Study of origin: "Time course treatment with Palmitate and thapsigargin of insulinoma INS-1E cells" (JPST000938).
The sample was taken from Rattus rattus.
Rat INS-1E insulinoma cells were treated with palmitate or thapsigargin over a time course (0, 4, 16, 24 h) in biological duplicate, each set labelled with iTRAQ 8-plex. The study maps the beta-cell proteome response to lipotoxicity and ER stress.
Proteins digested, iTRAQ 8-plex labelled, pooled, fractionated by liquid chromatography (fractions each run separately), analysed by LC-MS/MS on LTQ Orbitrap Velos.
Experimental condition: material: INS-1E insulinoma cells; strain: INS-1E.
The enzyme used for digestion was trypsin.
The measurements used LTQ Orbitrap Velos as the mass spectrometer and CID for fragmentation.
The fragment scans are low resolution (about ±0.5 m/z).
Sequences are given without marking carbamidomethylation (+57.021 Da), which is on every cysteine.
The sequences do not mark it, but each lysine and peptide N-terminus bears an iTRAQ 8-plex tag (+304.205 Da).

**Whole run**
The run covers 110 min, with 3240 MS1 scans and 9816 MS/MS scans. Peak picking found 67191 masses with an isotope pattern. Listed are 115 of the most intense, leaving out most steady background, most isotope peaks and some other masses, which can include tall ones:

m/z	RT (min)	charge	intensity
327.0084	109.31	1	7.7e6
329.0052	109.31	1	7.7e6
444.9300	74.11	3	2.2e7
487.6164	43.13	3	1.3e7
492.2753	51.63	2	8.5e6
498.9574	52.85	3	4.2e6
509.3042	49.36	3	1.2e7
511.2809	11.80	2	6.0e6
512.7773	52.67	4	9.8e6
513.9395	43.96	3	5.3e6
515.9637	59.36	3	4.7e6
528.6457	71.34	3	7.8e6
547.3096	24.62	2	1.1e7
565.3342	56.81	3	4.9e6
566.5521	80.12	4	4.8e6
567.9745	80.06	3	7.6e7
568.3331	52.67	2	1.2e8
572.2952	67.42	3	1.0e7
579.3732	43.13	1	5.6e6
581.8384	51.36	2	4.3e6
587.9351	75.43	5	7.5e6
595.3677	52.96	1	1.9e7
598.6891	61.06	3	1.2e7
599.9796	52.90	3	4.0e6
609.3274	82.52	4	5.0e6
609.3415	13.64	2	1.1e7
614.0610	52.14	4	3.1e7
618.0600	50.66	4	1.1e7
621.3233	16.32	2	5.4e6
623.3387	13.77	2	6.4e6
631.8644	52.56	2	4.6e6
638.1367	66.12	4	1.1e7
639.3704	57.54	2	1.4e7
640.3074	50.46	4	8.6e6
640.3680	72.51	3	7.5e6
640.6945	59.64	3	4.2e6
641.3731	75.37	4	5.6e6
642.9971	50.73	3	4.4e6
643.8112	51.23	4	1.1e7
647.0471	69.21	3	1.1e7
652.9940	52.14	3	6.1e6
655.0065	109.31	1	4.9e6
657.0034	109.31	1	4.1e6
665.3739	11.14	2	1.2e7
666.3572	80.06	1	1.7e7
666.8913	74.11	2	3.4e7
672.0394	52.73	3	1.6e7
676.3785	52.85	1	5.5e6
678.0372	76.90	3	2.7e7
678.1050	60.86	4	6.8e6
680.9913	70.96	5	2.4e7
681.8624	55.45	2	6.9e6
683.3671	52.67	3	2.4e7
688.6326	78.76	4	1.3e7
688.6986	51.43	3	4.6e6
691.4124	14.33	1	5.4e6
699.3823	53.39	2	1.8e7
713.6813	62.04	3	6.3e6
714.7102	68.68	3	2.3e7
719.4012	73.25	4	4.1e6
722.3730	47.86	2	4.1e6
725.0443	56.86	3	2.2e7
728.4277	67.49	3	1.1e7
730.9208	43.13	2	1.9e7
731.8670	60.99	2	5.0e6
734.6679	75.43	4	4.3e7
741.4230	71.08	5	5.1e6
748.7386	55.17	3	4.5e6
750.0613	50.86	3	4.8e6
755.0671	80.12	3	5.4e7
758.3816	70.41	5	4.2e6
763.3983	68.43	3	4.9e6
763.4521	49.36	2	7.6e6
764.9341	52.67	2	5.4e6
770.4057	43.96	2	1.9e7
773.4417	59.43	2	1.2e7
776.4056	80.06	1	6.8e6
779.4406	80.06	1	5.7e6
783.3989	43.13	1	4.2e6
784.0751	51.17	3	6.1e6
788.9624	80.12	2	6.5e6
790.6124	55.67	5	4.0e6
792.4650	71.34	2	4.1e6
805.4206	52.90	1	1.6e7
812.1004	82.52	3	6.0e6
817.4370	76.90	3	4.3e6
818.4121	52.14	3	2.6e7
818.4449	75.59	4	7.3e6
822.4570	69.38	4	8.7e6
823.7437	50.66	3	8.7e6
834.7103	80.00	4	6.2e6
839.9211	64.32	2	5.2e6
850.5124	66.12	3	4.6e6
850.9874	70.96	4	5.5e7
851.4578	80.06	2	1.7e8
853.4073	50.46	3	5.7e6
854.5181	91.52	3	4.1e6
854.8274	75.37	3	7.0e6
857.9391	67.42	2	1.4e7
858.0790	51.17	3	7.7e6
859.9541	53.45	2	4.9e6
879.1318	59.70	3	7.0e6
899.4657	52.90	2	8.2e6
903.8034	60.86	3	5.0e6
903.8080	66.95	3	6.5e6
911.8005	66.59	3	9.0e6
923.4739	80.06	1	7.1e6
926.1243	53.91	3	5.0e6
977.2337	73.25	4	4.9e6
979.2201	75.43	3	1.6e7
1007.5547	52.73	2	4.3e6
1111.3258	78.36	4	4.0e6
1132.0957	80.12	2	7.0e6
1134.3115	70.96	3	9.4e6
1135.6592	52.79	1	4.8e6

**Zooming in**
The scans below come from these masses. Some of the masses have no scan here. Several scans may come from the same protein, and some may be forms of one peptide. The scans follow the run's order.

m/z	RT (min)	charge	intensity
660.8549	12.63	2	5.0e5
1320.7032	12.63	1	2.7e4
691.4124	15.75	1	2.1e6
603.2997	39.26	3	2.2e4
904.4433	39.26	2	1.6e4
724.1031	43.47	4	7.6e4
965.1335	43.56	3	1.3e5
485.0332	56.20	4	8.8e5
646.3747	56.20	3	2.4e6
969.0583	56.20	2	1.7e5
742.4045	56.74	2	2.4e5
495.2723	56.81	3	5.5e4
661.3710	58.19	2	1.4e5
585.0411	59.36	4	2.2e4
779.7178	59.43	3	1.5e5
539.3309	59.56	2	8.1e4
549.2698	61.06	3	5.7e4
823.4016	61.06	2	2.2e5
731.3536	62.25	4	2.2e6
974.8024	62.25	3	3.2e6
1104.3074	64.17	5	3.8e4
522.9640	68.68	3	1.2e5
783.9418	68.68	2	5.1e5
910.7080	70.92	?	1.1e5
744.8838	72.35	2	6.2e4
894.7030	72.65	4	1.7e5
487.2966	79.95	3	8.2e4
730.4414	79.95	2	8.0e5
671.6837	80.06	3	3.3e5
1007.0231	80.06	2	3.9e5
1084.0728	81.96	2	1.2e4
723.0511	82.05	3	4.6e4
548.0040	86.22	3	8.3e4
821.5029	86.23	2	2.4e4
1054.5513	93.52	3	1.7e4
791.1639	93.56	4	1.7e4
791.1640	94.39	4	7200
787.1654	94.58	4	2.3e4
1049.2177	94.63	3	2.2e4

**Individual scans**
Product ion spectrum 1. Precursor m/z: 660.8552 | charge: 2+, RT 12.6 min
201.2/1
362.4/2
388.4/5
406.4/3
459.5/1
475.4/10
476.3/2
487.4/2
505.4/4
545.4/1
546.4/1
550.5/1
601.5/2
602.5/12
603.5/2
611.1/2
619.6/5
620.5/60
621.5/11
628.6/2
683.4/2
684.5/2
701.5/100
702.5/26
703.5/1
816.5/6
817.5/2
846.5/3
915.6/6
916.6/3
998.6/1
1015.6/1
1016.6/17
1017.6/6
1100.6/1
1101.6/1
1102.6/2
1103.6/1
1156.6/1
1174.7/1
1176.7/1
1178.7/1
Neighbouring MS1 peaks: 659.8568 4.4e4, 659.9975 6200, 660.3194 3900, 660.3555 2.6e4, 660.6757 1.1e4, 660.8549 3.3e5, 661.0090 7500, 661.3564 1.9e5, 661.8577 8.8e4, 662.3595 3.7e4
Sequence: TVDPETQAR
Est. probability: 0.99
Protein: K Homology domain-containing protein (Ankhd1, A0ABK0LAD1, Rattus norvegicus)
Labelled peaks:
475.4	y4
701.5	y6
816.5	y7
915.6	y8
406.4	b1
505.4	b2
620.5	b3
846.5	b5
683.4	y6-18
487.4	b2-18
602.5	b3-18
476.3	y4 iso1
603.5	b3-18 iso1
621.5	b3 iso1
702.5	y6 iso1
817.5	y7 iso1
916.6	y8 iso1

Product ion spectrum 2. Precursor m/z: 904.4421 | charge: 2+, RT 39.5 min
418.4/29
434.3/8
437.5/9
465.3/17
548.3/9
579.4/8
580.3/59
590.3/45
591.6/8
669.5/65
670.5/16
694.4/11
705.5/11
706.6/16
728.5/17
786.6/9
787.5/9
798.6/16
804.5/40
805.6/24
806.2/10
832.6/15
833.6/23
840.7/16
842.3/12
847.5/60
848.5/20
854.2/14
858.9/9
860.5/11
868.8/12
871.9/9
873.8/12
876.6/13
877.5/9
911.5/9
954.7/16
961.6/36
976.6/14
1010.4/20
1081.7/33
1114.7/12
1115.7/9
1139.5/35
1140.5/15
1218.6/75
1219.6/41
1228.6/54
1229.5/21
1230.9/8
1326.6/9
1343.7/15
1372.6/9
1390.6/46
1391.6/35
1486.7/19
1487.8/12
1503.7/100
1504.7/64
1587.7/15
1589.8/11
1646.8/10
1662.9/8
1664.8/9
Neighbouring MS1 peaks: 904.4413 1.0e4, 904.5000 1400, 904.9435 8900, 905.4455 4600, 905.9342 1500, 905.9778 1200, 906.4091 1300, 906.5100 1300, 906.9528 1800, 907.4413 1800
Sequence: CDNCGVEPIQGVR
Est. probability: 0.99
Protein: Zinc finger, ZZ-type containing 3 (Zzz3, M0R9X4, Rattus norvegicus)
Labelled peaks:
669.5	y6
798.6	y7
954.7	y9
1114.7	y10
1228.6	y11
1343.7	y12
465.3	b1
580.3	b2
694.4	b3
854.2	b4
1010.4	b6
1139.5	b7
1218.6	b8-18
670.5	y6 iso1
1115.7	y10 iso1
1140.5	b7 iso1
1219.6	b8-18 iso1
1229.5	y11 iso1

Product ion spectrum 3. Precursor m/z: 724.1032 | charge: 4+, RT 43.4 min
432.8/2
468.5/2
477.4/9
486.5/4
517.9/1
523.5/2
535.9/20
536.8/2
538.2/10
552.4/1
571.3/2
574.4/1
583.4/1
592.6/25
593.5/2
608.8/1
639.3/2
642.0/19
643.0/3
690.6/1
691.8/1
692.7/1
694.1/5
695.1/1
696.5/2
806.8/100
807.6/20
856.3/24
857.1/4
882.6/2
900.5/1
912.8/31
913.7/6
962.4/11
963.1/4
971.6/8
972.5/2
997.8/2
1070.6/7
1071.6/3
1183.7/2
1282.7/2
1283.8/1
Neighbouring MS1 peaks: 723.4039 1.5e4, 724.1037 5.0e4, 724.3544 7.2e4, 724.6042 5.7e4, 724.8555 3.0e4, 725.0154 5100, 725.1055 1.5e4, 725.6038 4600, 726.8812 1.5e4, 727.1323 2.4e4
Sequence: SCSSSSAVIVPQPEDPDRANTSER
Est. probability: 0.90
Protein: E3 ubiquitin-protein ligase TRIP12 (Trip12, F1LP64, Rattus norvegicus)
Labelled peaks:
694.1	y12^2
806.8	y14^2
538.2	y14^3
856.3	y15^2
571.3	y15^3
912.8	y16^2
962.4	y17^2
971.6	b7
486.5	b7^2
1070.6	b8
535.9	b8^2
592.6	b9^2
1282.7	b10
642.0	y17^3 or b10^2
972.5	b7 iso1
1071.6	b8 iso1
1283.8	b10 iso1

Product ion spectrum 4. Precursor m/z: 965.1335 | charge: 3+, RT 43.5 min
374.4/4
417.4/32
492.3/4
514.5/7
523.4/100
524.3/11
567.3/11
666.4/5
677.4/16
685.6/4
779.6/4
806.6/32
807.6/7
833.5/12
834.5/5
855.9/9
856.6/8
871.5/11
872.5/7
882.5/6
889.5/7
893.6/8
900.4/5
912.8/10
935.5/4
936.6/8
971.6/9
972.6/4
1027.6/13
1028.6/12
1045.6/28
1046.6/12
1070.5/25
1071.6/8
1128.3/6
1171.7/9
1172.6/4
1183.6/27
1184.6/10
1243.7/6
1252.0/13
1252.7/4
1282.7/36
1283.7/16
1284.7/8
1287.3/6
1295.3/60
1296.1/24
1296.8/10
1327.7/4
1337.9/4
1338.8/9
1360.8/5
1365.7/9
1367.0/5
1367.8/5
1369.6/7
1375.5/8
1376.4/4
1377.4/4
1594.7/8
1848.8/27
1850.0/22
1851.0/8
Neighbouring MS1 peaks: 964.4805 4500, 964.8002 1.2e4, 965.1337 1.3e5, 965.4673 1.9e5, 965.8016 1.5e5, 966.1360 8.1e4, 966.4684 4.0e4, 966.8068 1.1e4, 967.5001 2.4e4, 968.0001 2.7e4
Same neutral mass as scan 3, in a different charge state and at about the same time. The peaks in common include that scan's b7, b8, b10, y14^2, y15^2 and y16^2.
Sequence: SCSSSSAVIVPQPEDPDRANTSER
Est. probability: 0.99
Protein: E3 ubiquitin-protein ligase TRIP12 (Trip12, F1LP64, Rattus norvegicus)
Labelled peaks:
492.3	y4
677.4	y6
833.5	y7
417.4	y7^2
1045.6	y9
523.4	y9^2
806.6	y14^2
855.9	y15^2
912.8	y16^2
1128.3	y21^2
1171.7	y22^2
900.4	b6
971.6	b7
1070.5	b8
1183.6	b9
1282.7	b10
1848.8	b15
1295.3	b22^2
1027.6	y9-18
1594.7	y14-17
882.5	b6-18
1252.0	y23^2 or b21^2
834.5	y7 iso1
972.6	b7 iso1
1046.6	y9 iso1
1071.6	b8 iso1
1184.6	b9 iso1
1283.7	b10 iso1
1850.0	b15 iso1

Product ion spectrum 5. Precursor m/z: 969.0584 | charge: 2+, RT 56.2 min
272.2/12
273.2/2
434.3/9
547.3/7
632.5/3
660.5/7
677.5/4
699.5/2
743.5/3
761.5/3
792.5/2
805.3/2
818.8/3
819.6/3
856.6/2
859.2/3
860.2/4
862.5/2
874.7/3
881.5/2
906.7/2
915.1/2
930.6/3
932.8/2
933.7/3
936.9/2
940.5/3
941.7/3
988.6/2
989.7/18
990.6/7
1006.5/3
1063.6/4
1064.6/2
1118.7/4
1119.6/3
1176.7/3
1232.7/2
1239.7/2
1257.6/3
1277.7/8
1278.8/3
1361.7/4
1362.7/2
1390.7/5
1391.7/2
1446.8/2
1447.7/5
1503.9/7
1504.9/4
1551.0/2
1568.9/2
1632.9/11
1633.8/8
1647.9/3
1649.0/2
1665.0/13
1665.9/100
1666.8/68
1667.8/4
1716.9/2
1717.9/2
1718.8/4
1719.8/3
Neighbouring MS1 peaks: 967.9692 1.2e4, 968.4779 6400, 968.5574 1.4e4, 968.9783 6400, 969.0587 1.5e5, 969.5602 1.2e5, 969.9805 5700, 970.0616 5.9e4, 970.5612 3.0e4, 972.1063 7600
Sequence: ELLTLDEKDPR
Est. probability: 0.99
Protein: Small ribosomal subunit protein uS4 (Rps9, P29314, Rattus norvegicus)
Labelled peaks:
272.2	y2
1063.6	y6
1176.7	y7
1277.7	y8
1390.7	y9
1503.9	y10
434.3	b1
547.3	b2
660.5	b3
761.5	b4
874.7	b5
989.7	b6
1118.7	b7
1551.0	b8
1665.9	b9
930.6	y5-18
743.5	b4-18
856.6	b5-18
632.5	a3
990.6	b6 iso1
1064.6	y6 iso1
1119.6	b7 iso1
1278.8	y8 iso1
1391.7	y9 iso1
1504.9	y10 iso1
1666.8	b9 iso1

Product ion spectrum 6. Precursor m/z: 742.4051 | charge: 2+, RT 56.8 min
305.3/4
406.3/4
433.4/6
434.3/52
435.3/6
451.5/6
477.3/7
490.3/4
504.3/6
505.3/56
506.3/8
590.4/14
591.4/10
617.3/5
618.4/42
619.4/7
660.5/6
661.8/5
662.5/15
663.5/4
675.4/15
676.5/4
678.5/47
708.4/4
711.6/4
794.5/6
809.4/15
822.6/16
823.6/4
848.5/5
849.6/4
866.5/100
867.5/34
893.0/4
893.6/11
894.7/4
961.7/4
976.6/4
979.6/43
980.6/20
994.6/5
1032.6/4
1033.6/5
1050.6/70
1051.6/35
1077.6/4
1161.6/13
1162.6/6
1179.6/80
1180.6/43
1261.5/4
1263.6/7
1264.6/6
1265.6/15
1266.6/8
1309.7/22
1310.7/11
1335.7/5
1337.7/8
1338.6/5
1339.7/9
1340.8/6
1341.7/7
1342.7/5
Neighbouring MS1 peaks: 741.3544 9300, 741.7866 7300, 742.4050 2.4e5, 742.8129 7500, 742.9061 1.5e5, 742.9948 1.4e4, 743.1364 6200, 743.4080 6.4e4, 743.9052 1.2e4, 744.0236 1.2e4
Sequence: EAIGFATTVDR
Est. probability: 0.99
Protein: E3 ubiquitin-protein ligase (Ubr2, D5MTH0, Rattus norvegicus)
Labelled peaks:
591.4	y5
662.5	y6
809.4	y7
866.5	y8
979.6	y9
1050.6	y10
434.3	b1
505.3	b2
618.4	b3
675.4	b4
822.6	b5
893.6	b6
994.6	b7
1309.7	b10
848.5	y8-18
961.7	y9-18
1032.6	y10-18
1033.6	y10-17
976.6	b7-18
1077.6	b8-18
406.3	a1
477.3	a2
590.4	a3
794.5	a5
435.3	b1 iso1
506.3	b2 iso1
619.4	b3 iso1
663.5	y6 iso1
676.5	b4 iso1
823.6	b5 iso1
867.5	y8 iso1
894.7	b6 iso1
980.6	y9 iso1
1051.6	y10 iso1
1310.7	b10 iso1

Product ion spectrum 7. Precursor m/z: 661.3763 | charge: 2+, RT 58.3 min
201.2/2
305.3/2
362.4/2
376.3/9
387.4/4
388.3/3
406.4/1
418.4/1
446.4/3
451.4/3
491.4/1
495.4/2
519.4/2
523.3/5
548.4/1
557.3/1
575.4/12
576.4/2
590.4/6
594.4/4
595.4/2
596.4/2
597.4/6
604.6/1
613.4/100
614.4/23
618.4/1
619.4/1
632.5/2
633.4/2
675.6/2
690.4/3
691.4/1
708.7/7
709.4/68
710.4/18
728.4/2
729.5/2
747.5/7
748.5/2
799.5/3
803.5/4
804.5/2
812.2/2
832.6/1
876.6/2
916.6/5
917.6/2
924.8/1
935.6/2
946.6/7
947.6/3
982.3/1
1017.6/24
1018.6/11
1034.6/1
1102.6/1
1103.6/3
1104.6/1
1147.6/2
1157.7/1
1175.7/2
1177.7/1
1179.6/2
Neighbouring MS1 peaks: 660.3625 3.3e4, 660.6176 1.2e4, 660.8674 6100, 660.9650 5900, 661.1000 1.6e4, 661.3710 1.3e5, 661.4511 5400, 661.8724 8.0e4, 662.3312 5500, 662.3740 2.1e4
Sequence: AFADPEVLR
Est. probability: 0.99
Protein: K Homology domain-containing protein (Ankhd1, A0ABK0LAD1, Rattus norvegicus)
Labelled peaks:
387.4	y3
613.4	y5
799.5	y7
946.6	y8
376.3	b1
523.3	b2
594.4	b3
709.4	b4
596.4	y5-17
1017.6	b7-17
495.4	a2
614.4	y5 iso1
947.6	y8 iso1
1018.6	b7-17 iso1

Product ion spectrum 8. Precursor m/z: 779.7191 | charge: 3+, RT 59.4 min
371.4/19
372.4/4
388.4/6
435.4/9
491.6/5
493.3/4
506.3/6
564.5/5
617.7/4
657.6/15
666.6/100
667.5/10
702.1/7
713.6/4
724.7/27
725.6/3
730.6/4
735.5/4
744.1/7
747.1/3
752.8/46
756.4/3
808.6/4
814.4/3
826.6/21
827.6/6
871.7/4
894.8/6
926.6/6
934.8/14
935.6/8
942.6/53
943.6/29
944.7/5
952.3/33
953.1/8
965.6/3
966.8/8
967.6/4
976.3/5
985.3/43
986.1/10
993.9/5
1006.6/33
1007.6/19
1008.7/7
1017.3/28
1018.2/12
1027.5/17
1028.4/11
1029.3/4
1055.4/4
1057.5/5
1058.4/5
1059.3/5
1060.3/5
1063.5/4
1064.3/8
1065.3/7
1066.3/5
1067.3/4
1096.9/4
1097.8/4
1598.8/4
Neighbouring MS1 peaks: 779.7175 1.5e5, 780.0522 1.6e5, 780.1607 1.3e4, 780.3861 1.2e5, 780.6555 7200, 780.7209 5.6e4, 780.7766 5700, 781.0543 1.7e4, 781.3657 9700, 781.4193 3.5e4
Sequence: TSAFDRYADAGTVQDM[Oxidation]LR
Est. probability: 0.99
Protein: Conserved oligomeric Golgi complex subunit 1 (Cog1, A0A8I6AFV4, Rattus norvegicus)
Labelled peaks:
435.4	y3
1006.6	y9
756.4	y13^2
966.8	y17^2
493.3	b2
564.5	b3
826.6	b5
666.6	b9^2
702.1	b10^2
730.6	b11^2
894.8	b14^2
952.3	b15^2
808.6	b5-18
965.6	b6-17
657.6	b9-18^2
827.6	b5 iso1
1007.6	y9 iso1

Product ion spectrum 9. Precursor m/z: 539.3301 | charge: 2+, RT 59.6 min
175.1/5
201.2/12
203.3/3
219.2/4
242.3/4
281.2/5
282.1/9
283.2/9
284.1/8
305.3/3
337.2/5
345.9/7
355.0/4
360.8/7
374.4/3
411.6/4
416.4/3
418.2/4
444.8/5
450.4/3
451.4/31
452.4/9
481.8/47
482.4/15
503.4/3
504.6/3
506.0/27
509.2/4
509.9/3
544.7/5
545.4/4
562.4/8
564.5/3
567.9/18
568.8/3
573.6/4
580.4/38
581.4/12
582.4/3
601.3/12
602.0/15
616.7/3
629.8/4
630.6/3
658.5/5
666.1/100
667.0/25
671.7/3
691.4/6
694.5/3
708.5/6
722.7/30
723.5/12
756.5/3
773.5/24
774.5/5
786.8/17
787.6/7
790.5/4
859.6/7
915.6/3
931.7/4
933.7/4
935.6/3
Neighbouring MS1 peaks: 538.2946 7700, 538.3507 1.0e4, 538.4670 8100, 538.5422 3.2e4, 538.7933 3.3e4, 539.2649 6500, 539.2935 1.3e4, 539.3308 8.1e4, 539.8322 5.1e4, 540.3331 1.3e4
Sequence: no confident match

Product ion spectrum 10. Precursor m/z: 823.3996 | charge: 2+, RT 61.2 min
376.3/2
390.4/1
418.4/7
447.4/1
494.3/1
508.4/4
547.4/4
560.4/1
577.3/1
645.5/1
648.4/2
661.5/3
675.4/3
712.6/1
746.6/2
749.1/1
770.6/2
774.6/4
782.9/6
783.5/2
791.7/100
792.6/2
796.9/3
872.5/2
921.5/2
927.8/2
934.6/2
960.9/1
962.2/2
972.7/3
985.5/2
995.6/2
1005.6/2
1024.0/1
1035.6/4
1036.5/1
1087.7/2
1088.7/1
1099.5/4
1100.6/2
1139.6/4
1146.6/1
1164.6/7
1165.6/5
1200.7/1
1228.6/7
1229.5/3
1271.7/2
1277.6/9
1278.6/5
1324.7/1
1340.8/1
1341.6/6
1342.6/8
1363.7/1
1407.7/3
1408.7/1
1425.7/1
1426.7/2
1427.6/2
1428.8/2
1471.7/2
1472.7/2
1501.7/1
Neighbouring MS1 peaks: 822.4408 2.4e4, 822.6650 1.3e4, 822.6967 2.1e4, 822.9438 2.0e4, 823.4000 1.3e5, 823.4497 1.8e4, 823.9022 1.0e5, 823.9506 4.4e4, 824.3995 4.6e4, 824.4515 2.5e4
Sequence: IENLCAM[Oxidation]GFDR
Est. probability: 0.90
Protein: Ubiquitin-conjugating enzyme E2 K (Ube2k, A0A8I6A356, Rattus norvegicus)
Labelled peaks:
1099.5	y9
1228.6	y10
418.4	b1
547.4	b2
661.5	b3
774.6	b4
934.6	b5
1005.6	b6
1471.7	b10
1100.6	y9 iso1
1229.5	y10 iso1
1472.7	b10 iso1

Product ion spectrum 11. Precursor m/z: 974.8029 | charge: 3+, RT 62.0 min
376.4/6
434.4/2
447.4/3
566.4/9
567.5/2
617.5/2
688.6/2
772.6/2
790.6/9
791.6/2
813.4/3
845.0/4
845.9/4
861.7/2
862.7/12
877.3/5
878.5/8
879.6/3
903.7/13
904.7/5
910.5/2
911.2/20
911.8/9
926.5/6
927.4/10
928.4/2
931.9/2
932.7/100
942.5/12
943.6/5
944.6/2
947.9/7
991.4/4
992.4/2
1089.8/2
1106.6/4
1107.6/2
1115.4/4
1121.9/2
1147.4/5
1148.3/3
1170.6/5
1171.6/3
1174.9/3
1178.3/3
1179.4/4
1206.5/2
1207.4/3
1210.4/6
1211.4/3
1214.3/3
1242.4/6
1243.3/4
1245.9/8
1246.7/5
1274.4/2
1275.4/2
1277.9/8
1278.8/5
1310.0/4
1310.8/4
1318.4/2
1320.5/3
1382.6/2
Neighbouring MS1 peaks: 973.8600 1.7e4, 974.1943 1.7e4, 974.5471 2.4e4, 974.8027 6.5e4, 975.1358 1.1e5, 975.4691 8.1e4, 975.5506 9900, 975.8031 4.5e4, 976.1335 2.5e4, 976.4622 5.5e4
Sequence: AAGLATM[Dioxidation]ISTMRPDIDNM[Oxidation]DEYVR
Est. probability: 0.20
Next best: AAGLATMISTM[Dioxidation]RPDIDNM[Oxidation]DEYVR - 0.15; something unlisted - 0.65
Too few site-determining ions to place the modification firmly.
Protein: Splicing factor 3B subunit 1 (Sf3b1, G3V7T6, Rattus norvegicus), if the peptide is right
Labelled peaks (top candidate):
566.4	y4
942.5	y7
1170.6	y9
1382.6	y11
1210.4	y20^2
1274.4	y22^2
376.4	b1
447.4	b2
617.5	b4
688.6	b5
1121.9	b18^2
1179.4	b19^2
567.5	y4 iso1
943.6	y7 iso1
1171.6	y9 iso1

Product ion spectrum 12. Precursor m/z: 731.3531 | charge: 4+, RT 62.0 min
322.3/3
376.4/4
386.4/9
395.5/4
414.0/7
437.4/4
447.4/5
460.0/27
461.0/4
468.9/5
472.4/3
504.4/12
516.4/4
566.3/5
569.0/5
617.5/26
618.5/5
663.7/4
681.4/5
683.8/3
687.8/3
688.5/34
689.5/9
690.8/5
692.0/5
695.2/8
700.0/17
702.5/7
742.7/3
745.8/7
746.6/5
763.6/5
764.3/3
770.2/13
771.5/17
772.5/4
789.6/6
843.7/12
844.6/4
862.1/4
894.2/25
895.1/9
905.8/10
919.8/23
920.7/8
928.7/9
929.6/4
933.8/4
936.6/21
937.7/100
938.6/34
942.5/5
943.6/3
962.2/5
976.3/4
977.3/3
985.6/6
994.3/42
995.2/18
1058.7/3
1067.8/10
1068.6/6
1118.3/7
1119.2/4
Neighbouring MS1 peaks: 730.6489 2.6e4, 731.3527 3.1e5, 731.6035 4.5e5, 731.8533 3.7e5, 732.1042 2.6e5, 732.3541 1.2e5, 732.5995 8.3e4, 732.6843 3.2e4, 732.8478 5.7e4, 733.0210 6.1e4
Sequence: AAGLATM[Oxidation]ISTMRPDIDNM[Dioxidation]DEYVR
Est. probability: 0.55
Next best: AAGLATM[Oxidation]ISTM[Dioxidation]RPDIDNMDEYVR - 0.25; something unlisted - 0.20
Too few site-determining ions to place the modification firmly.
Protein: Splicing factor 3B subunit 1 (Sf3b1, G3V7T6, Rattus norvegicus)
Labelled peaks (top candidate):
437.4	y3
566.3	y4
681.4	y5
700.0	y11^2
843.7	y13^2
894.2	y14^2
937.7	y15^2
994.3	y16^2
1067.8	y17^2
376.4	b1
447.4	b2
504.4	b3
617.5	b4
688.5	b5
789.6	b6
936.6	b7
928.7	y15-18^2
771.5	b6-18
618.5	b4 iso1
689.5	b5 iso1
772.5	b6-18 iso1

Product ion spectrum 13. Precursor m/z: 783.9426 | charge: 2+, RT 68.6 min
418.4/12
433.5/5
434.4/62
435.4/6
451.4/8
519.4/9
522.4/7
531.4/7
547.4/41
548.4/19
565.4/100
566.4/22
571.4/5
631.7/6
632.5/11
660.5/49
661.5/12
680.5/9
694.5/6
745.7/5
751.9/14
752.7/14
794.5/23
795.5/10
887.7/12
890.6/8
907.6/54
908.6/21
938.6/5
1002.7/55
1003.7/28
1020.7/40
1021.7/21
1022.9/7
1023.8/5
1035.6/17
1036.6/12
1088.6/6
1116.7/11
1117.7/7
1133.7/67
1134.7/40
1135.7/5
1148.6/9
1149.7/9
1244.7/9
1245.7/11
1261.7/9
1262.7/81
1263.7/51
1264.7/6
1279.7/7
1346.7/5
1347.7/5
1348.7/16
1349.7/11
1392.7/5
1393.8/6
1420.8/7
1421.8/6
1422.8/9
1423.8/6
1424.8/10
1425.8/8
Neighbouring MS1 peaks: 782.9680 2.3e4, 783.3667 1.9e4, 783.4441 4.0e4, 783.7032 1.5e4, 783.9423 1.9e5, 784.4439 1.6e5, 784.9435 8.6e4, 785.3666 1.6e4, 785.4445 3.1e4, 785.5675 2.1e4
Sequence: ELLLNDNYLR
Est. probability: 0.99
Protein: poly(A)-specific ribonuclease (Cnot6l, A0A8I6AL98, Rattus norvegicus)
Labelled peaks:
451.4	y3
565.4	y4
680.5	y5
794.5	y6
907.6	y7
1020.7	y8
1133.7	y9
434.4	b1
547.4	b2
660.5	b3
887.7	b5
1002.7	b6
1116.7	b7
1279.7	b8
1392.7	b9
433.5	y3-18
890.6	y7-17
1261.7	b8-18
1262.7	b8-17
519.4	a2
632.5	a3
745.7	a4
435.4	b1 iso1
566.4	y4 iso1
661.5	b3 iso1
795.5	y6 iso1
908.6	y7 iso1
1021.7	y8 iso1
1117.7	b7 iso1
1134.7	y9 iso1
1263.7	b8-17 iso1
1393.8	b9 iso1

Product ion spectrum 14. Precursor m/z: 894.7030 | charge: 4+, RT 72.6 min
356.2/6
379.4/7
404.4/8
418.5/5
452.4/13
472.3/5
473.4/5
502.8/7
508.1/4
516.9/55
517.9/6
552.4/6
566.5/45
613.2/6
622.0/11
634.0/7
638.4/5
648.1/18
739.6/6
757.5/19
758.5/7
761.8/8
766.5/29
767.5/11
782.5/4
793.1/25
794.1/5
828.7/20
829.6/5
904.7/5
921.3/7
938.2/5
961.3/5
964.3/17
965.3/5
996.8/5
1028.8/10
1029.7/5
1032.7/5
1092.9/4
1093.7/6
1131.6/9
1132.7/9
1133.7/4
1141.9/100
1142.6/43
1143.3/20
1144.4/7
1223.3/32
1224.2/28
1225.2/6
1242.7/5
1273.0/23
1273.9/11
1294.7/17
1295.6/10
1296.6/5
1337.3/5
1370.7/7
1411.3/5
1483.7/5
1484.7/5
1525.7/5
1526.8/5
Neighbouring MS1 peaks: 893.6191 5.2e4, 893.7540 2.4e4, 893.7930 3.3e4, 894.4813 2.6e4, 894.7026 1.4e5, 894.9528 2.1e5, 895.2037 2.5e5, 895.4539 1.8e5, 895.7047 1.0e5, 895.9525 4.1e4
Sequence: VSFQHEVYPEESAIAGGLDQELDERPLSR
Est. probability: 0.99
Protein: Autophagy related 2A (Atg2a, A0A8I6A310, Rattus norvegicus)
Labelled peaks:
472.3	y4
757.5	y6
379.4	y6^2
1242.7	y10
622.0	y10^2
793.1	y14^2
828.7	y15^2
964.3	y18^2
1028.8	y19^2
1141.9	y21^2
1223.3	y22^2
1273.0	y23^2
1337.3	y24^2
404.4	b1
638.4	b3
766.5	b4
452.4	b5^2
1032.7	b6
516.9	b6^2
1131.6	b7
566.5	b7^2
1294.7	b8
648.1	b8^2
758.5	y6 iso1
767.5	b4 iso1
1295.6	b8 iso1

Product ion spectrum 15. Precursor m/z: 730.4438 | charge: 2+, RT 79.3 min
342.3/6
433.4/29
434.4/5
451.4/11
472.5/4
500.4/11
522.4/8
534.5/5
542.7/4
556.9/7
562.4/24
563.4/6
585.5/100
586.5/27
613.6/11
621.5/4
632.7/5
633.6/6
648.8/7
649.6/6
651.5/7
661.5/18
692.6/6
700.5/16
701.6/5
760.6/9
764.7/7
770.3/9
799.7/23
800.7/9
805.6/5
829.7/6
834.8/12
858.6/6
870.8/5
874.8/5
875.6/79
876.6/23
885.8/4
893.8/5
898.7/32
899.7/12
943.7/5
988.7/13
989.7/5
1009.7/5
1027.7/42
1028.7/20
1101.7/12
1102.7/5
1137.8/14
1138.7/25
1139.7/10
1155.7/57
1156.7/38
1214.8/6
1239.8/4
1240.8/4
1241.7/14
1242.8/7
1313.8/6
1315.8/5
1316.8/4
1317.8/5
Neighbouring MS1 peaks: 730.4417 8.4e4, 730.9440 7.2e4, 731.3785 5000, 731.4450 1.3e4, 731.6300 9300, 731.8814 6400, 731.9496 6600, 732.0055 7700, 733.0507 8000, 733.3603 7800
Sequence: QEVVDLLLAR
Est. probability: 0.99
Protein: K Homology domain-containing protein (Ankhd1, A0ABK0LAD1, Rattus norvegicus)
Labelled peaks:
472.5	y4
585.5	y5
700.5	y6
799.7	y7
898.7	y8
1027.7	y9
433.4	b1
562.4	b2
661.5	b3
760.6	b4
875.6	b5
988.7	b6
1101.7	b7
1214.8	b8
342.3	y3-17
1009.7	y9-18
858.6	b5-17
534.5	a2
633.6	a3
434.4	b1 iso1
563.4	b2 iso1
586.5	y5 iso1
701.6	y6 iso1
800.7	y7 iso1
876.6	b5 iso1
899.7	y8 iso1
989.7	b6 iso1
1028.7	y9 iso1
1102.7	b7 iso1

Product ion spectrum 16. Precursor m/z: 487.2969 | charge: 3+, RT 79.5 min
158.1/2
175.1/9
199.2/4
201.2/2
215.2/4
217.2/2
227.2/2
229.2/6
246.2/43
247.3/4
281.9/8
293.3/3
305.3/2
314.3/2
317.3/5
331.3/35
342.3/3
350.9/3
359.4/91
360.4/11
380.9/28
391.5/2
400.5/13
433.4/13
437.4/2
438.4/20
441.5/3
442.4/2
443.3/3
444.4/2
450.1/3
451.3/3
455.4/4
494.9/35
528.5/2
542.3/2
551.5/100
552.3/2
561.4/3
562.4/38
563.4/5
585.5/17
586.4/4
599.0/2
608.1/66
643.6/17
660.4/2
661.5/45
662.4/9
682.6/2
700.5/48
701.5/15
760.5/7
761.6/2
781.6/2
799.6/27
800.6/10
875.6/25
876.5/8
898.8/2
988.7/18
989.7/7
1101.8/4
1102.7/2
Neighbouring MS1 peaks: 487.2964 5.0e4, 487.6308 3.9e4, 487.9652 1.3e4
Same neutral mass as scan 15, in a different charge state and at about the same time. Recurring here: that scan's b3, b4, b5, b6, b7, y5, y6 and y7.
Sequence: QEVVDLLLAR
Est. probability: 0.99
Protein: K Homology domain-containing protein (Ankhd1, A0ABK0LAD1, Rattus norvegicus)
Labelled peaks:
175.1	y1
246.2	y2
359.4	y3
585.5	y5
293.3	y5^2
700.5	y6
350.9	y6^2
799.6	y7
400.5	y7^2
450.1	y8^2
433.4	b1
562.4	b2
281.9	b2^2
661.5	b3
331.3	b3^2
760.5	b4
380.9	b4^2
875.6	b5
438.4	b5^2
988.7	b6
494.9	b6^2
1101.8	b7
551.5	b7^2
608.1	b8^2
643.6	b9^2
229.2	y2-17
455.4	y4-17
360.4	y3 iso1
563.4	b2 iso1
586.4	y5 iso1
662.4	b3 iso1
701.5	y6 iso1
761.6	b4 iso1
800.6	y7 iso1
876.5	b5 iso1
989.7	b6 iso1
1102.7	b7 iso1

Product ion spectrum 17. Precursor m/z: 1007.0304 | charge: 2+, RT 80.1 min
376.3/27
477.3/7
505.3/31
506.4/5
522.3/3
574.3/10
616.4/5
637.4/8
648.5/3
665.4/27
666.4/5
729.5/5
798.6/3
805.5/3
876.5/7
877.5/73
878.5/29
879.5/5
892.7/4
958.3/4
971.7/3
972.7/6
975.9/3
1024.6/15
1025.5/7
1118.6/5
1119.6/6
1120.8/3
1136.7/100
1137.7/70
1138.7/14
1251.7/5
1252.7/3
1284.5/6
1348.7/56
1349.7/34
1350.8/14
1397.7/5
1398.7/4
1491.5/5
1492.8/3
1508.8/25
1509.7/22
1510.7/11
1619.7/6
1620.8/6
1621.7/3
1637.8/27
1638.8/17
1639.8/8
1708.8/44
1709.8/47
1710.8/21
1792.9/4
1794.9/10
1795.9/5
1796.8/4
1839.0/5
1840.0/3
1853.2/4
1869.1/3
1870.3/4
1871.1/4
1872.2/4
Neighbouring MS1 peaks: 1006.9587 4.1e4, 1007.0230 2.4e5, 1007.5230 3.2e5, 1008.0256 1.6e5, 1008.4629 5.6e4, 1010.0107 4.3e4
Sequence: AECPDFPYLNTLLR
Est. probability: 0.90
Protein: DIS3 homolog, exosome endoribonuclease and 3'-5' exoribonuclease (Dis3, F7EPZ4, Rattus norvegicus)
Labelled peaks:
616.4	y5
729.5	y6
892.7	y7
1136.7	y9
1251.7	y10
1348.7	y11
1508.8	y12
1637.8	y13
376.3	b1
505.3	b2
665.4	b3
877.5	b5
1024.6	b6
1284.5	b8
1397.7	b9
1839.0	b13
971.7	y8-18
972.7	y8-17
1118.6	y9-18
1119.6	y9-17
1708.8	b12-17
477.3	a2
637.4	a3
506.4	b2 iso1
666.4	b3 iso1
878.5	b5 iso1
1025.5	b6 iso1
1137.7	y9 iso1
1252.7	y10 iso1
1349.7	y11 iso1
1398.7	b9 iso1
1509.7	y12 iso1
1638.8	y13 iso1
1709.8	b12-17 iso1
1840.0	b13 iso1

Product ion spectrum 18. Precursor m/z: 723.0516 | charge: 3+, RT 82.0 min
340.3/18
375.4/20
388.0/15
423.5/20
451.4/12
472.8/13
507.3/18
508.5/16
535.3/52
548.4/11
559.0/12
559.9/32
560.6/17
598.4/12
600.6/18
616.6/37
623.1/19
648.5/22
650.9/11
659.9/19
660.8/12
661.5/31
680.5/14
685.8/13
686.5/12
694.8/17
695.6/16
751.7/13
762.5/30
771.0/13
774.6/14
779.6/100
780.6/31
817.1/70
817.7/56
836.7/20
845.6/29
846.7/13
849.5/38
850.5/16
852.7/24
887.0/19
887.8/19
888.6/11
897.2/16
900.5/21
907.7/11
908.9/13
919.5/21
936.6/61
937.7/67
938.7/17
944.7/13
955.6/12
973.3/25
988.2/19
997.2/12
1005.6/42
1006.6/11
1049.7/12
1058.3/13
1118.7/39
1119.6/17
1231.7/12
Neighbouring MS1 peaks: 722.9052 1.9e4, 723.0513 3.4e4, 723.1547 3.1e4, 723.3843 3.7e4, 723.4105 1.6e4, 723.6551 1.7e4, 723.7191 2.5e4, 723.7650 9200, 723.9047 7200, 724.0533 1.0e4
Sequence: IDM[Oxidation]VPELLSSNLCSLR
Est. probability: 0.99
Protein: DIS3 homolog, exosome endoribonuclease and 3'-5' exoribonuclease (Dis3, F7EPZ4, Rattus norvegicus)
Labelled peaks:
375.4	y3
535.3	y4
648.5	y5
762.5	y6
849.5	y7
936.6	y8
1049.7	y9
680.5	b3
779.6	b4
1005.6	b6
1118.7	b7
559.9	b7^2
1231.7	b8
616.6	b8^2
659.9	b9^2
817.1	b12^2
897.2	b13^2
997.2	b15^2
919.5	y8-17
650.9	b9-18^2
988.2	b15-18^2
780.6	b4 iso1
850.5	y7 iso1
1006.6	b6 iso1
1119.6	b7 iso1

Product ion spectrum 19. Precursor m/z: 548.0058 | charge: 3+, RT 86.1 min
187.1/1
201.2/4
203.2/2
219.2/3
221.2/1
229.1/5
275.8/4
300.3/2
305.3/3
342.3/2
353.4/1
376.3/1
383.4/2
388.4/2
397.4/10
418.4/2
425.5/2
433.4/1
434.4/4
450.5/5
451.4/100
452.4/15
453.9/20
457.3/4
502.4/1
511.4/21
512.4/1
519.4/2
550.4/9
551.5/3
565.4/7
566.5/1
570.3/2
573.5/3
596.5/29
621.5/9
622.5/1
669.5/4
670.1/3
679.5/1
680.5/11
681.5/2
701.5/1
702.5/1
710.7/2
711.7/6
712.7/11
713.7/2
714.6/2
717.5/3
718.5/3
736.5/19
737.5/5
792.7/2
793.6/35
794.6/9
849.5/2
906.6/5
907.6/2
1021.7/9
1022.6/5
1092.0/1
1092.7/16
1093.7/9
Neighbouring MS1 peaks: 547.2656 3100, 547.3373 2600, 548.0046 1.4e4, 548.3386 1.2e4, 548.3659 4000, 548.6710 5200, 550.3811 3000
Sequence: FLDIIDAVK
Est. probability: 0.99
Protein: Zinc finger and BTB domain containing 41 (Zbtb41, A0ABK0LUC2, Rattus norvegicus)
Labelled peaks:
451.4	y1
550.4	y2
275.8	y2^2
621.5	y3
736.5	y4
425.5	y5^2
565.4	b2
680.5	b3
793.6	b4
397.4	b4^2
906.6	b5
453.9	b5^2
1021.7	b6
511.4	b6^2
1092.7	b7
596.5	b8^2
434.4	y1-17
551.5	y2 iso1
566.5	b2 iso1
622.5	y3 iso1
681.5	b3 iso1
737.5	y4 iso1
794.6	b4 iso1
907.6	b5 iso1
1022.6	b6 iso1
1093.7	b7 iso1

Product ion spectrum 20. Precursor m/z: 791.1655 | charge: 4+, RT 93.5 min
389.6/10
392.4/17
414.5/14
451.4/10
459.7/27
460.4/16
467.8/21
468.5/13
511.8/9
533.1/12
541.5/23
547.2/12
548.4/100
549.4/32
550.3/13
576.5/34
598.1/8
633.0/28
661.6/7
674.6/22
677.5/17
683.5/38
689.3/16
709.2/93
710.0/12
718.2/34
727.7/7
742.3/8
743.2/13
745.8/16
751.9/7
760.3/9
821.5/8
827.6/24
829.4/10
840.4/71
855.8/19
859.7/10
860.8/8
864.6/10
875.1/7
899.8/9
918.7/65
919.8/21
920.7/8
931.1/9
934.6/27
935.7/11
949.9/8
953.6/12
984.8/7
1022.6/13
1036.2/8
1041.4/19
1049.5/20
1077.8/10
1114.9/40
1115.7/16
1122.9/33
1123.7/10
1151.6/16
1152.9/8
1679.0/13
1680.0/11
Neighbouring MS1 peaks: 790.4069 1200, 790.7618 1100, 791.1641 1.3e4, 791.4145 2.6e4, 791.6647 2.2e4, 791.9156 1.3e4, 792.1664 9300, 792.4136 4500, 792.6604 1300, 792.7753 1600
Sequence: SPQELYELTSLICELM[Dioxidation]PCLPK
Est. probability: 0.90
Protein: E3 ubiquitin-protein ligase TRIP12 (Trip12, F1LP64, Rattus norvegicus)
Labelled peaks:
451.4	y1
548.4	y2
661.6	y3
821.5	y4
918.7	y5
541.5	y6^2
598.1	y7^2
855.8	y11^2
949.9	y13^2
392.4	b1
859.7	b5
1022.6	b6
1151.6	b7
576.5	b7^2
633.0	b8^2
683.5	b9^2
1679.0	b12
840.4	b12^2
984.8	b14^2
1041.4	b15^2
1122.9	b16^2
718.2	b10-18^2
549.4	y2 iso1
919.8	y5 iso1
1680.0	b12 iso1

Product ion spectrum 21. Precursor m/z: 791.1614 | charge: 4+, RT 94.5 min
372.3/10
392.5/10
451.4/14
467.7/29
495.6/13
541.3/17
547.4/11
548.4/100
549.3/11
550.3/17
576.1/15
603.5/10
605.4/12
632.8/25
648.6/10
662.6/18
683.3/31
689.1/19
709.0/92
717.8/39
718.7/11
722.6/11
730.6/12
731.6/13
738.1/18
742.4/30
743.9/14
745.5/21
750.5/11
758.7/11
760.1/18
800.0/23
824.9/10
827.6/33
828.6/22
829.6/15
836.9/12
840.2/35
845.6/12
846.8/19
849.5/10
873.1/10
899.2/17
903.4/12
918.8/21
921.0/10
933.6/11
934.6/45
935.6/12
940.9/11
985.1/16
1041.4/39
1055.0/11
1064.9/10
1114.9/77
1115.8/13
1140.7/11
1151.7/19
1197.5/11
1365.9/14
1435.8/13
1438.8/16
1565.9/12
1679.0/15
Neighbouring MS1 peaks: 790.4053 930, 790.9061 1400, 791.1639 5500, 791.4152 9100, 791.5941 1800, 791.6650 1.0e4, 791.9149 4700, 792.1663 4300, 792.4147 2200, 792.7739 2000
Same precursor as scan 20. A modification may sit on another residue here, which would move the fragments between the two sites. Shared peaks include scan 20's b1, b7, b12, b12^2, b15^2, y1, y2 and y6^2.
Sequence: SPQELYELTSLICELM[Oxidation]P[Oxidation]CLPK
Est. probability: 0.70
Next best: something unlisted - 0.30
Protein: E3 ubiquitin-protein ligase TRIP12 (Trip12, F1LP64, Rattus norvegicus), if the peptide is right
Labelled peaks:
451.4	y1
548.4	y2
934.6	y5
541.3	y6^2
662.6	y8^2
742.4	y9^2
899.2	y12^2
392.5	b1
1151.7	b7
1365.9	b9
1565.9	b11
1679.0	b12
840.2	b12^2
1041.4	b15^2
1114.9	b16^2
717.8	b10-18^2
549.3	y2 iso1
935.6	y5 iso1

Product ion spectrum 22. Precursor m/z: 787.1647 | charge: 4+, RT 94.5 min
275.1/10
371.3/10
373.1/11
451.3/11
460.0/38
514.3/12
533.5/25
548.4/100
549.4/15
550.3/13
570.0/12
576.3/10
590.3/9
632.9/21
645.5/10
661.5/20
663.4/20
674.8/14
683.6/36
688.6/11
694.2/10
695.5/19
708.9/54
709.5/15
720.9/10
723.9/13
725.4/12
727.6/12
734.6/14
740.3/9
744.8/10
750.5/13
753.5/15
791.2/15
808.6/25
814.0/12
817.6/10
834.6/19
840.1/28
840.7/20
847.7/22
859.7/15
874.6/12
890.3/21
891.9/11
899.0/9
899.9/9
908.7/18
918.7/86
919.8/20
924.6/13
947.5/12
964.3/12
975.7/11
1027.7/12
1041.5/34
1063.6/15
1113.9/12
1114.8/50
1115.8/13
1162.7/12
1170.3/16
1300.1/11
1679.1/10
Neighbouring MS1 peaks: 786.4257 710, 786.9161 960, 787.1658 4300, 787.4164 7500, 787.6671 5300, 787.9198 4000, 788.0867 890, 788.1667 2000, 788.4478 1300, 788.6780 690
Against scan 20, this peptide measures about 16.00 Da lighter. Recurring here: scan 20's b9^2, b12, b12^2, b15^2, y1, y2, y3 and y5. Moved by the same mass, divided by the ion's charge: that scan's b16^2 to 1114.8, y6^2 to 533.5, y11^2 to 847.7.
Sequence: SPQELYELTSLICELM[Oxidation]PCLPK
Est. probability: 0.99
Protein: E3 ubiquitin-protein ligase TRIP12 (Trip12, F1LP64, Rattus norvegicus)
Labelled peaks:
451.3	y1
548.4	y2
661.5	y3
918.7	y5
460.0	y5^2
533.5	y6^2
734.6	y9^2
791.2	y10^2
847.7	y11^2
859.7	b5
683.6	b9^2
1679.1	b12
840.1	b12^2
1041.5	b15^2
1114.8	b16^2
1300.1	b19^2
975.7	b14-18^2
549.4	y2 iso1
919.8	y5 iso1

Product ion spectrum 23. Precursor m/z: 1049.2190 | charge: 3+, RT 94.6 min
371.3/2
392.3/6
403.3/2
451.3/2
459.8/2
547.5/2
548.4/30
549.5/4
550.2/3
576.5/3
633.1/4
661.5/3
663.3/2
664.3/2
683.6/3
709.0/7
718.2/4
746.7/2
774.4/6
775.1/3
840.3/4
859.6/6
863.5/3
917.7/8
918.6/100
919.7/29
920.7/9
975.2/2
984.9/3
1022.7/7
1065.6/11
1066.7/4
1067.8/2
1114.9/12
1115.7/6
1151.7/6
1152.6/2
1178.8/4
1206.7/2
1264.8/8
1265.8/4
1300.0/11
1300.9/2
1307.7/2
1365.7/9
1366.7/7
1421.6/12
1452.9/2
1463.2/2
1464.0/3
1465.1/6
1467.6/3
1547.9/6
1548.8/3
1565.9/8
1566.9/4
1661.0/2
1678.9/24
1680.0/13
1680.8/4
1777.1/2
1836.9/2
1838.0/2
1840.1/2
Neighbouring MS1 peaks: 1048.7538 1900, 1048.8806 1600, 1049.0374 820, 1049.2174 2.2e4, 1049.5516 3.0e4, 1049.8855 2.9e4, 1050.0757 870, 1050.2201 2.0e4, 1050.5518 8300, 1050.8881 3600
The same neutral mass as scan 22, in a different charge state and at about the same time. Shared peaks include that scan's b12, b16^2, b19^2, y1, y2, y3, y5 and y5^2.
Sequence: SPQELYELTSLICELM[Oxidation]PCLPK
Est. probability: 0.99
Protein: E3 ubiquitin-protein ligase TRIP12 (Trip12, F1LP64, Rattus norvegicus)
Labelled peaks:
451.3	y1
548.4	y2
661.5	y3
918.6	y5
459.8	y5^2
1065.6	y6
1178.8	y7
1307.7	y8
1467.6	y9
392.3	b1
859.6	b5
1022.7	b6
1151.7	b7
1264.8	b8
1365.7	b9
1452.9	b10
1565.9	b11
1678.9	b12
1114.9	b16^2
1300.0	b19^2
1547.9	b11-18
774.4	b11-18^2
549.5	y2 iso1
919.7	y5 iso1
1066.7	y6 iso1
1152.6	b7 iso1
1265.8	b8 iso1
1366.7	b9 iso1
1548.8	b11-18 iso1
1566.9	b11 iso1
1680.0	b12 iso1

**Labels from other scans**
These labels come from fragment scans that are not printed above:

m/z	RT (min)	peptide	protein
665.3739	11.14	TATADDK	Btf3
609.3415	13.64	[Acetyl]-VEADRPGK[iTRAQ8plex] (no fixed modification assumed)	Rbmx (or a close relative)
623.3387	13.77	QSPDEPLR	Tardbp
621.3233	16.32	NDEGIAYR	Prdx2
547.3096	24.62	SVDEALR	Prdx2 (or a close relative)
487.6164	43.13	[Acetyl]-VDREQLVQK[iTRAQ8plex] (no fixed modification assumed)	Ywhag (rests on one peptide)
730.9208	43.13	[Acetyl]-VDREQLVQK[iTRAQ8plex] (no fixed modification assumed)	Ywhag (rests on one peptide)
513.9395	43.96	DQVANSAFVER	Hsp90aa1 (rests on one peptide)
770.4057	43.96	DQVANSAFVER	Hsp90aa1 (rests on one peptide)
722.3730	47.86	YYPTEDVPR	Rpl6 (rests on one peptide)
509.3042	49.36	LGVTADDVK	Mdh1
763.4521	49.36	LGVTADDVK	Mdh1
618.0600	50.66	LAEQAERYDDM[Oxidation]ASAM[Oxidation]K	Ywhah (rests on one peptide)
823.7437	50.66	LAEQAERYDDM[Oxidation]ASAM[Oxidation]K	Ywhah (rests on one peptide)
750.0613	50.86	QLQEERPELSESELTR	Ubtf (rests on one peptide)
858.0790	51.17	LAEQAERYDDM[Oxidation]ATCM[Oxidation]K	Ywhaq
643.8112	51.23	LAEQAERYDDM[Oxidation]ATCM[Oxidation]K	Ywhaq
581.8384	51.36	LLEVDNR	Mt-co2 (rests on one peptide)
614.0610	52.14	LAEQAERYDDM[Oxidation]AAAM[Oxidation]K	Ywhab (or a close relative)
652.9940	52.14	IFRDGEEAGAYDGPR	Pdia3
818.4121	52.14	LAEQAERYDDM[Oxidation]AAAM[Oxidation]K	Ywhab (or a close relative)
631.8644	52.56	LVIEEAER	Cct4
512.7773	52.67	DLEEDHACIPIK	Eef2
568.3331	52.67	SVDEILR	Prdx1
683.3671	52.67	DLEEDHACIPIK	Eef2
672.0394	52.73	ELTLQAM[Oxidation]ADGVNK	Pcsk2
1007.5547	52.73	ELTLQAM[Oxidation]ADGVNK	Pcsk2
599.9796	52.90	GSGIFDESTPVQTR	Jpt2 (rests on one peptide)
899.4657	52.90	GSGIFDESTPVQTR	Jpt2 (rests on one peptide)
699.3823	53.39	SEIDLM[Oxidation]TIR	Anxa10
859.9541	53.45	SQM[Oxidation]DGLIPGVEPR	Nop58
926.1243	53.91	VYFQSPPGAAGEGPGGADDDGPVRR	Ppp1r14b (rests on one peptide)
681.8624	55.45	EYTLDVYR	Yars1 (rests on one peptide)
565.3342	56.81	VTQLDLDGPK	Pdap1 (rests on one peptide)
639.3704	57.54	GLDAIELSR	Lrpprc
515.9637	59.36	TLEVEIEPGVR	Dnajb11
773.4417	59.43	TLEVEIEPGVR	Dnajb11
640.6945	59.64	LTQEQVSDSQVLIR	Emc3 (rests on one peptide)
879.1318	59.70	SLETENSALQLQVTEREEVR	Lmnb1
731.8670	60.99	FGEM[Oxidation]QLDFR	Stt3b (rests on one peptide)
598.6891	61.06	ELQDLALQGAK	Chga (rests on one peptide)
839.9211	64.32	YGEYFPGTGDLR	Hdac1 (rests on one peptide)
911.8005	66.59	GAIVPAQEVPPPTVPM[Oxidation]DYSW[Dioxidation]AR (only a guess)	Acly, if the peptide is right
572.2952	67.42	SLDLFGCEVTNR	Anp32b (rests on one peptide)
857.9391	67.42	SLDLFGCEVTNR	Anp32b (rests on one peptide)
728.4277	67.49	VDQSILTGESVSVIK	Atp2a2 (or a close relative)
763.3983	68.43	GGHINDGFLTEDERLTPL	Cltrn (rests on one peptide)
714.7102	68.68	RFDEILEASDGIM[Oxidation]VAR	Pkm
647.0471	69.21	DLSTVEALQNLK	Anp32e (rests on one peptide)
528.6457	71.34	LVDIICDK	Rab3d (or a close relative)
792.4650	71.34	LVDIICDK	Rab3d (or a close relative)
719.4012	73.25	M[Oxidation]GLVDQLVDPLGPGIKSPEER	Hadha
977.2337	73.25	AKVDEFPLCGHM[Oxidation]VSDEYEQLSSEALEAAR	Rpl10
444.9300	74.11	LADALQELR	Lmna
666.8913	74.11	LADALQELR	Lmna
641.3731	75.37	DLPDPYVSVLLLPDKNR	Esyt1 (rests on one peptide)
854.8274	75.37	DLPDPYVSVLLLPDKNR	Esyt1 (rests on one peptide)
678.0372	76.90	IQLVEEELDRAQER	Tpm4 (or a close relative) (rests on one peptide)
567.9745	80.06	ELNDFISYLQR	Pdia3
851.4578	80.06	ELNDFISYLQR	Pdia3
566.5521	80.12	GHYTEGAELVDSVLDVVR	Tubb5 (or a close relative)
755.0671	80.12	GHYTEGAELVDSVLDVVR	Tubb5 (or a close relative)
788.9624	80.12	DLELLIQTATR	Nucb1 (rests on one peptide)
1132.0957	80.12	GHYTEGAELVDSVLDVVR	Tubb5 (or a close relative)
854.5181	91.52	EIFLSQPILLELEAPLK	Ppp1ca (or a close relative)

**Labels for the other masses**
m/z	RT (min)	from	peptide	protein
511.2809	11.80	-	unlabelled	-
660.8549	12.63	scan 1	TVDPETQAR	Ankhd1
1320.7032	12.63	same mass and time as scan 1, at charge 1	TVDPETQAR	Ankhd1
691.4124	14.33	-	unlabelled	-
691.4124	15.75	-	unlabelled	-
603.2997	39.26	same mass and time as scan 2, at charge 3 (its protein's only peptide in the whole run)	CDNCGVEPIQGVR	Zzz3 (rests on one peptide)
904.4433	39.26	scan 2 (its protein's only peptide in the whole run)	CDNCGVEPIQGVR	Zzz3 (rests on one peptide)
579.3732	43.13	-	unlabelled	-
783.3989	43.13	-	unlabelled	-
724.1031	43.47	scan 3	SCSSSSAVIVPQPEDPDRANTSER	Trip12
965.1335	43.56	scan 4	SCSSSSAVIVPQPEDPDRANTSER	Trip12
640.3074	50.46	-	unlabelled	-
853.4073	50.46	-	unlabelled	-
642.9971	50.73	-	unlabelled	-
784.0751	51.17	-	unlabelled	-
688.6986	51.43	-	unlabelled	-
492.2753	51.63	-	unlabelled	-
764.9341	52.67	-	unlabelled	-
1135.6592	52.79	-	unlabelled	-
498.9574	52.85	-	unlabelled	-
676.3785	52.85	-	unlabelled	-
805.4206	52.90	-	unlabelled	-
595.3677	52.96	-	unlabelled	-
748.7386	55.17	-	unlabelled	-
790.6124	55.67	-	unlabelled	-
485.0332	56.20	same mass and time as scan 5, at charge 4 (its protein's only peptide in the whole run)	ELLTLDEKDPR	Rps9 (rests on one peptide)
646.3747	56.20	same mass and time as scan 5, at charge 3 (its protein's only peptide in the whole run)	ELLTLDEKDPR	Rps9 (rests on one peptide)
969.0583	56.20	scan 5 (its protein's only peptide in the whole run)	ELLTLDEKDPR	Rps9 (rests on one peptide)
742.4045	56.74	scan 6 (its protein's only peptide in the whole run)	EAIGFATTVDR	Ubr2 (rests on one peptide)
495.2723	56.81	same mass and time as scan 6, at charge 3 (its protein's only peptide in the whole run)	EAIGFATTVDR	Ubr2 (rests on one peptide)
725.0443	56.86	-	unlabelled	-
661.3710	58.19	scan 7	AFADPEVLR	Ankhd1
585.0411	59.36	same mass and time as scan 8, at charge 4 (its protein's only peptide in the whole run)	TSAFDRYADAGTVQDM[Oxidation]LR	Cog1 (rests on one peptide)
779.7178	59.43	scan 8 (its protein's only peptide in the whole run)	TSAFDRYADAGTVQDM[Oxidation]LR	Cog1 (rests on one peptide)
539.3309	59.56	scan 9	unlabelled	-
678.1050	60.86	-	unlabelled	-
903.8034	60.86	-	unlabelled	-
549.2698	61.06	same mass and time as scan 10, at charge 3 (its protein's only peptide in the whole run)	IENLCAM[Oxidation]GFDR	Ube2k (rests on one peptide)
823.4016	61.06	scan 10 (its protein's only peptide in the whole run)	IENLCAM[Oxidation]GFDR	Ube2k (rests on one peptide)
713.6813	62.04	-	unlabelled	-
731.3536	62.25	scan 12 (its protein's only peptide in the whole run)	AAGLATM[Oxidation]ISTMRPDIDNM[Dioxidation]DEYVR (site uncertain)	Sf3b1 (rests on one peptide)
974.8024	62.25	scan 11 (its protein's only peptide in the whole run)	AAGLATM[Dioxidation]ISTMRPDIDNM[Oxidation]DEYVR (only a guess)	Sf3b1, if the peptide is right (rests on one peptide)
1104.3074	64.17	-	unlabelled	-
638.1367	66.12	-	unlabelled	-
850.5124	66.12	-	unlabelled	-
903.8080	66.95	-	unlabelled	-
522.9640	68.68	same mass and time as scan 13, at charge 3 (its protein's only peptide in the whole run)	ELLLNDNYLR	Cnot6l (rests on one peptide)
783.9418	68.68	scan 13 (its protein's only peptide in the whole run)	ELLLNDNYLR	Cnot6l (rests on one peptide)
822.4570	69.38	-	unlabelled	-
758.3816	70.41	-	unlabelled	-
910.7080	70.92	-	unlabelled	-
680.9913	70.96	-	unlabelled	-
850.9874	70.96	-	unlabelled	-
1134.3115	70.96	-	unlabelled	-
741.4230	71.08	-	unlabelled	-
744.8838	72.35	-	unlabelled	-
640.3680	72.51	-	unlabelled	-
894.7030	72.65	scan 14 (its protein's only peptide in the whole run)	VSFQHEVYPEESAIAGGLDQELDERPLSR	Atg2a (rests on one peptide)
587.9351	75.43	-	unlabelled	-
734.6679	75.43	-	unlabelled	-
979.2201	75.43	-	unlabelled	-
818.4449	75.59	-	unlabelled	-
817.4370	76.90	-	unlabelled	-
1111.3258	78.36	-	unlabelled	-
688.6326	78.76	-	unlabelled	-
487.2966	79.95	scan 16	QEVVDLLLAR	Ankhd1
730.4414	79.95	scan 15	QEVVDLLLAR	Ankhd1
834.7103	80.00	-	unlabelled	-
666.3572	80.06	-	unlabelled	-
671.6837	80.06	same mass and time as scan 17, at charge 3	AECPDFPYLNTLLR	Dis3
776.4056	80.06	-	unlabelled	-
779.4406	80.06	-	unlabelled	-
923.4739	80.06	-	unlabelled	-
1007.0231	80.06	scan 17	AECPDFPYLNTLLR	Dis3
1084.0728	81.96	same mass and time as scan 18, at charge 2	IDM[Oxidation]VPELLSSNLCSLR	Dis3
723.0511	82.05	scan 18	IDM[Oxidation]VPELLSSNLCSLR	Dis3
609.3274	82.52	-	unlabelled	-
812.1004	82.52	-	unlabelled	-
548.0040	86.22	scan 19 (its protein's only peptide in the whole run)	FLDIIDAVK	Zbtb41 (rests on one peptide)
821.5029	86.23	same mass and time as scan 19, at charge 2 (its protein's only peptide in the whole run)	FLDIIDAVK	Zbtb41 (rests on one peptide)
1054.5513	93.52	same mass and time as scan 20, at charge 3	SPQELYELTSLICELM[Dioxidation]PCLPK	Trip12
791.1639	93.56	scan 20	SPQELYELTSLICELM[Dioxidation]PCLPK	Trip12
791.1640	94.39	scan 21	SPQELYELTSLICELM[Oxidation]P[Oxidation]CLPK (uncertain)	Trip12, if the peptide is right
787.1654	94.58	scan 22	SPQELYELTSLICELM[Oxidation]PCLPK	Trip12
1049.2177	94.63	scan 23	SPQELYELTSLICELM[Oxidation]PCLPK	Trip12
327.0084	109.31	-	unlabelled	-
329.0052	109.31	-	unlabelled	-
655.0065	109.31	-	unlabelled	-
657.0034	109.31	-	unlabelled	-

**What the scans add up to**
- Scans 1, 7, 15 and 16: 3 peptides of K Homology domain-containing protein (Ankhd1, A0ABK0LAD1, Rattus norvegicus). These scans cover residues 130-138, 158-166 and 1127-1136 of its 2540 residues.
- Scans 3, 4, 20, 22 and 23: 2 peptides of E3 ubiquitin-protein ligase TRIP12 (Trip12, F1LP64, Rattus norvegicus). These scans cover residues 34-57 and 726-746 of its 2025 residues. Scan 21 may belong here too.
- Scans 17 and 18: 2 peptides of DIS3 homolog, exosome endoribonuclease and 3'-5' exoribonuclease (Dis3, F7EPZ4, Rattus norvegicus). These scans cover residues 605-620 and 796-809 of its 1026 residues.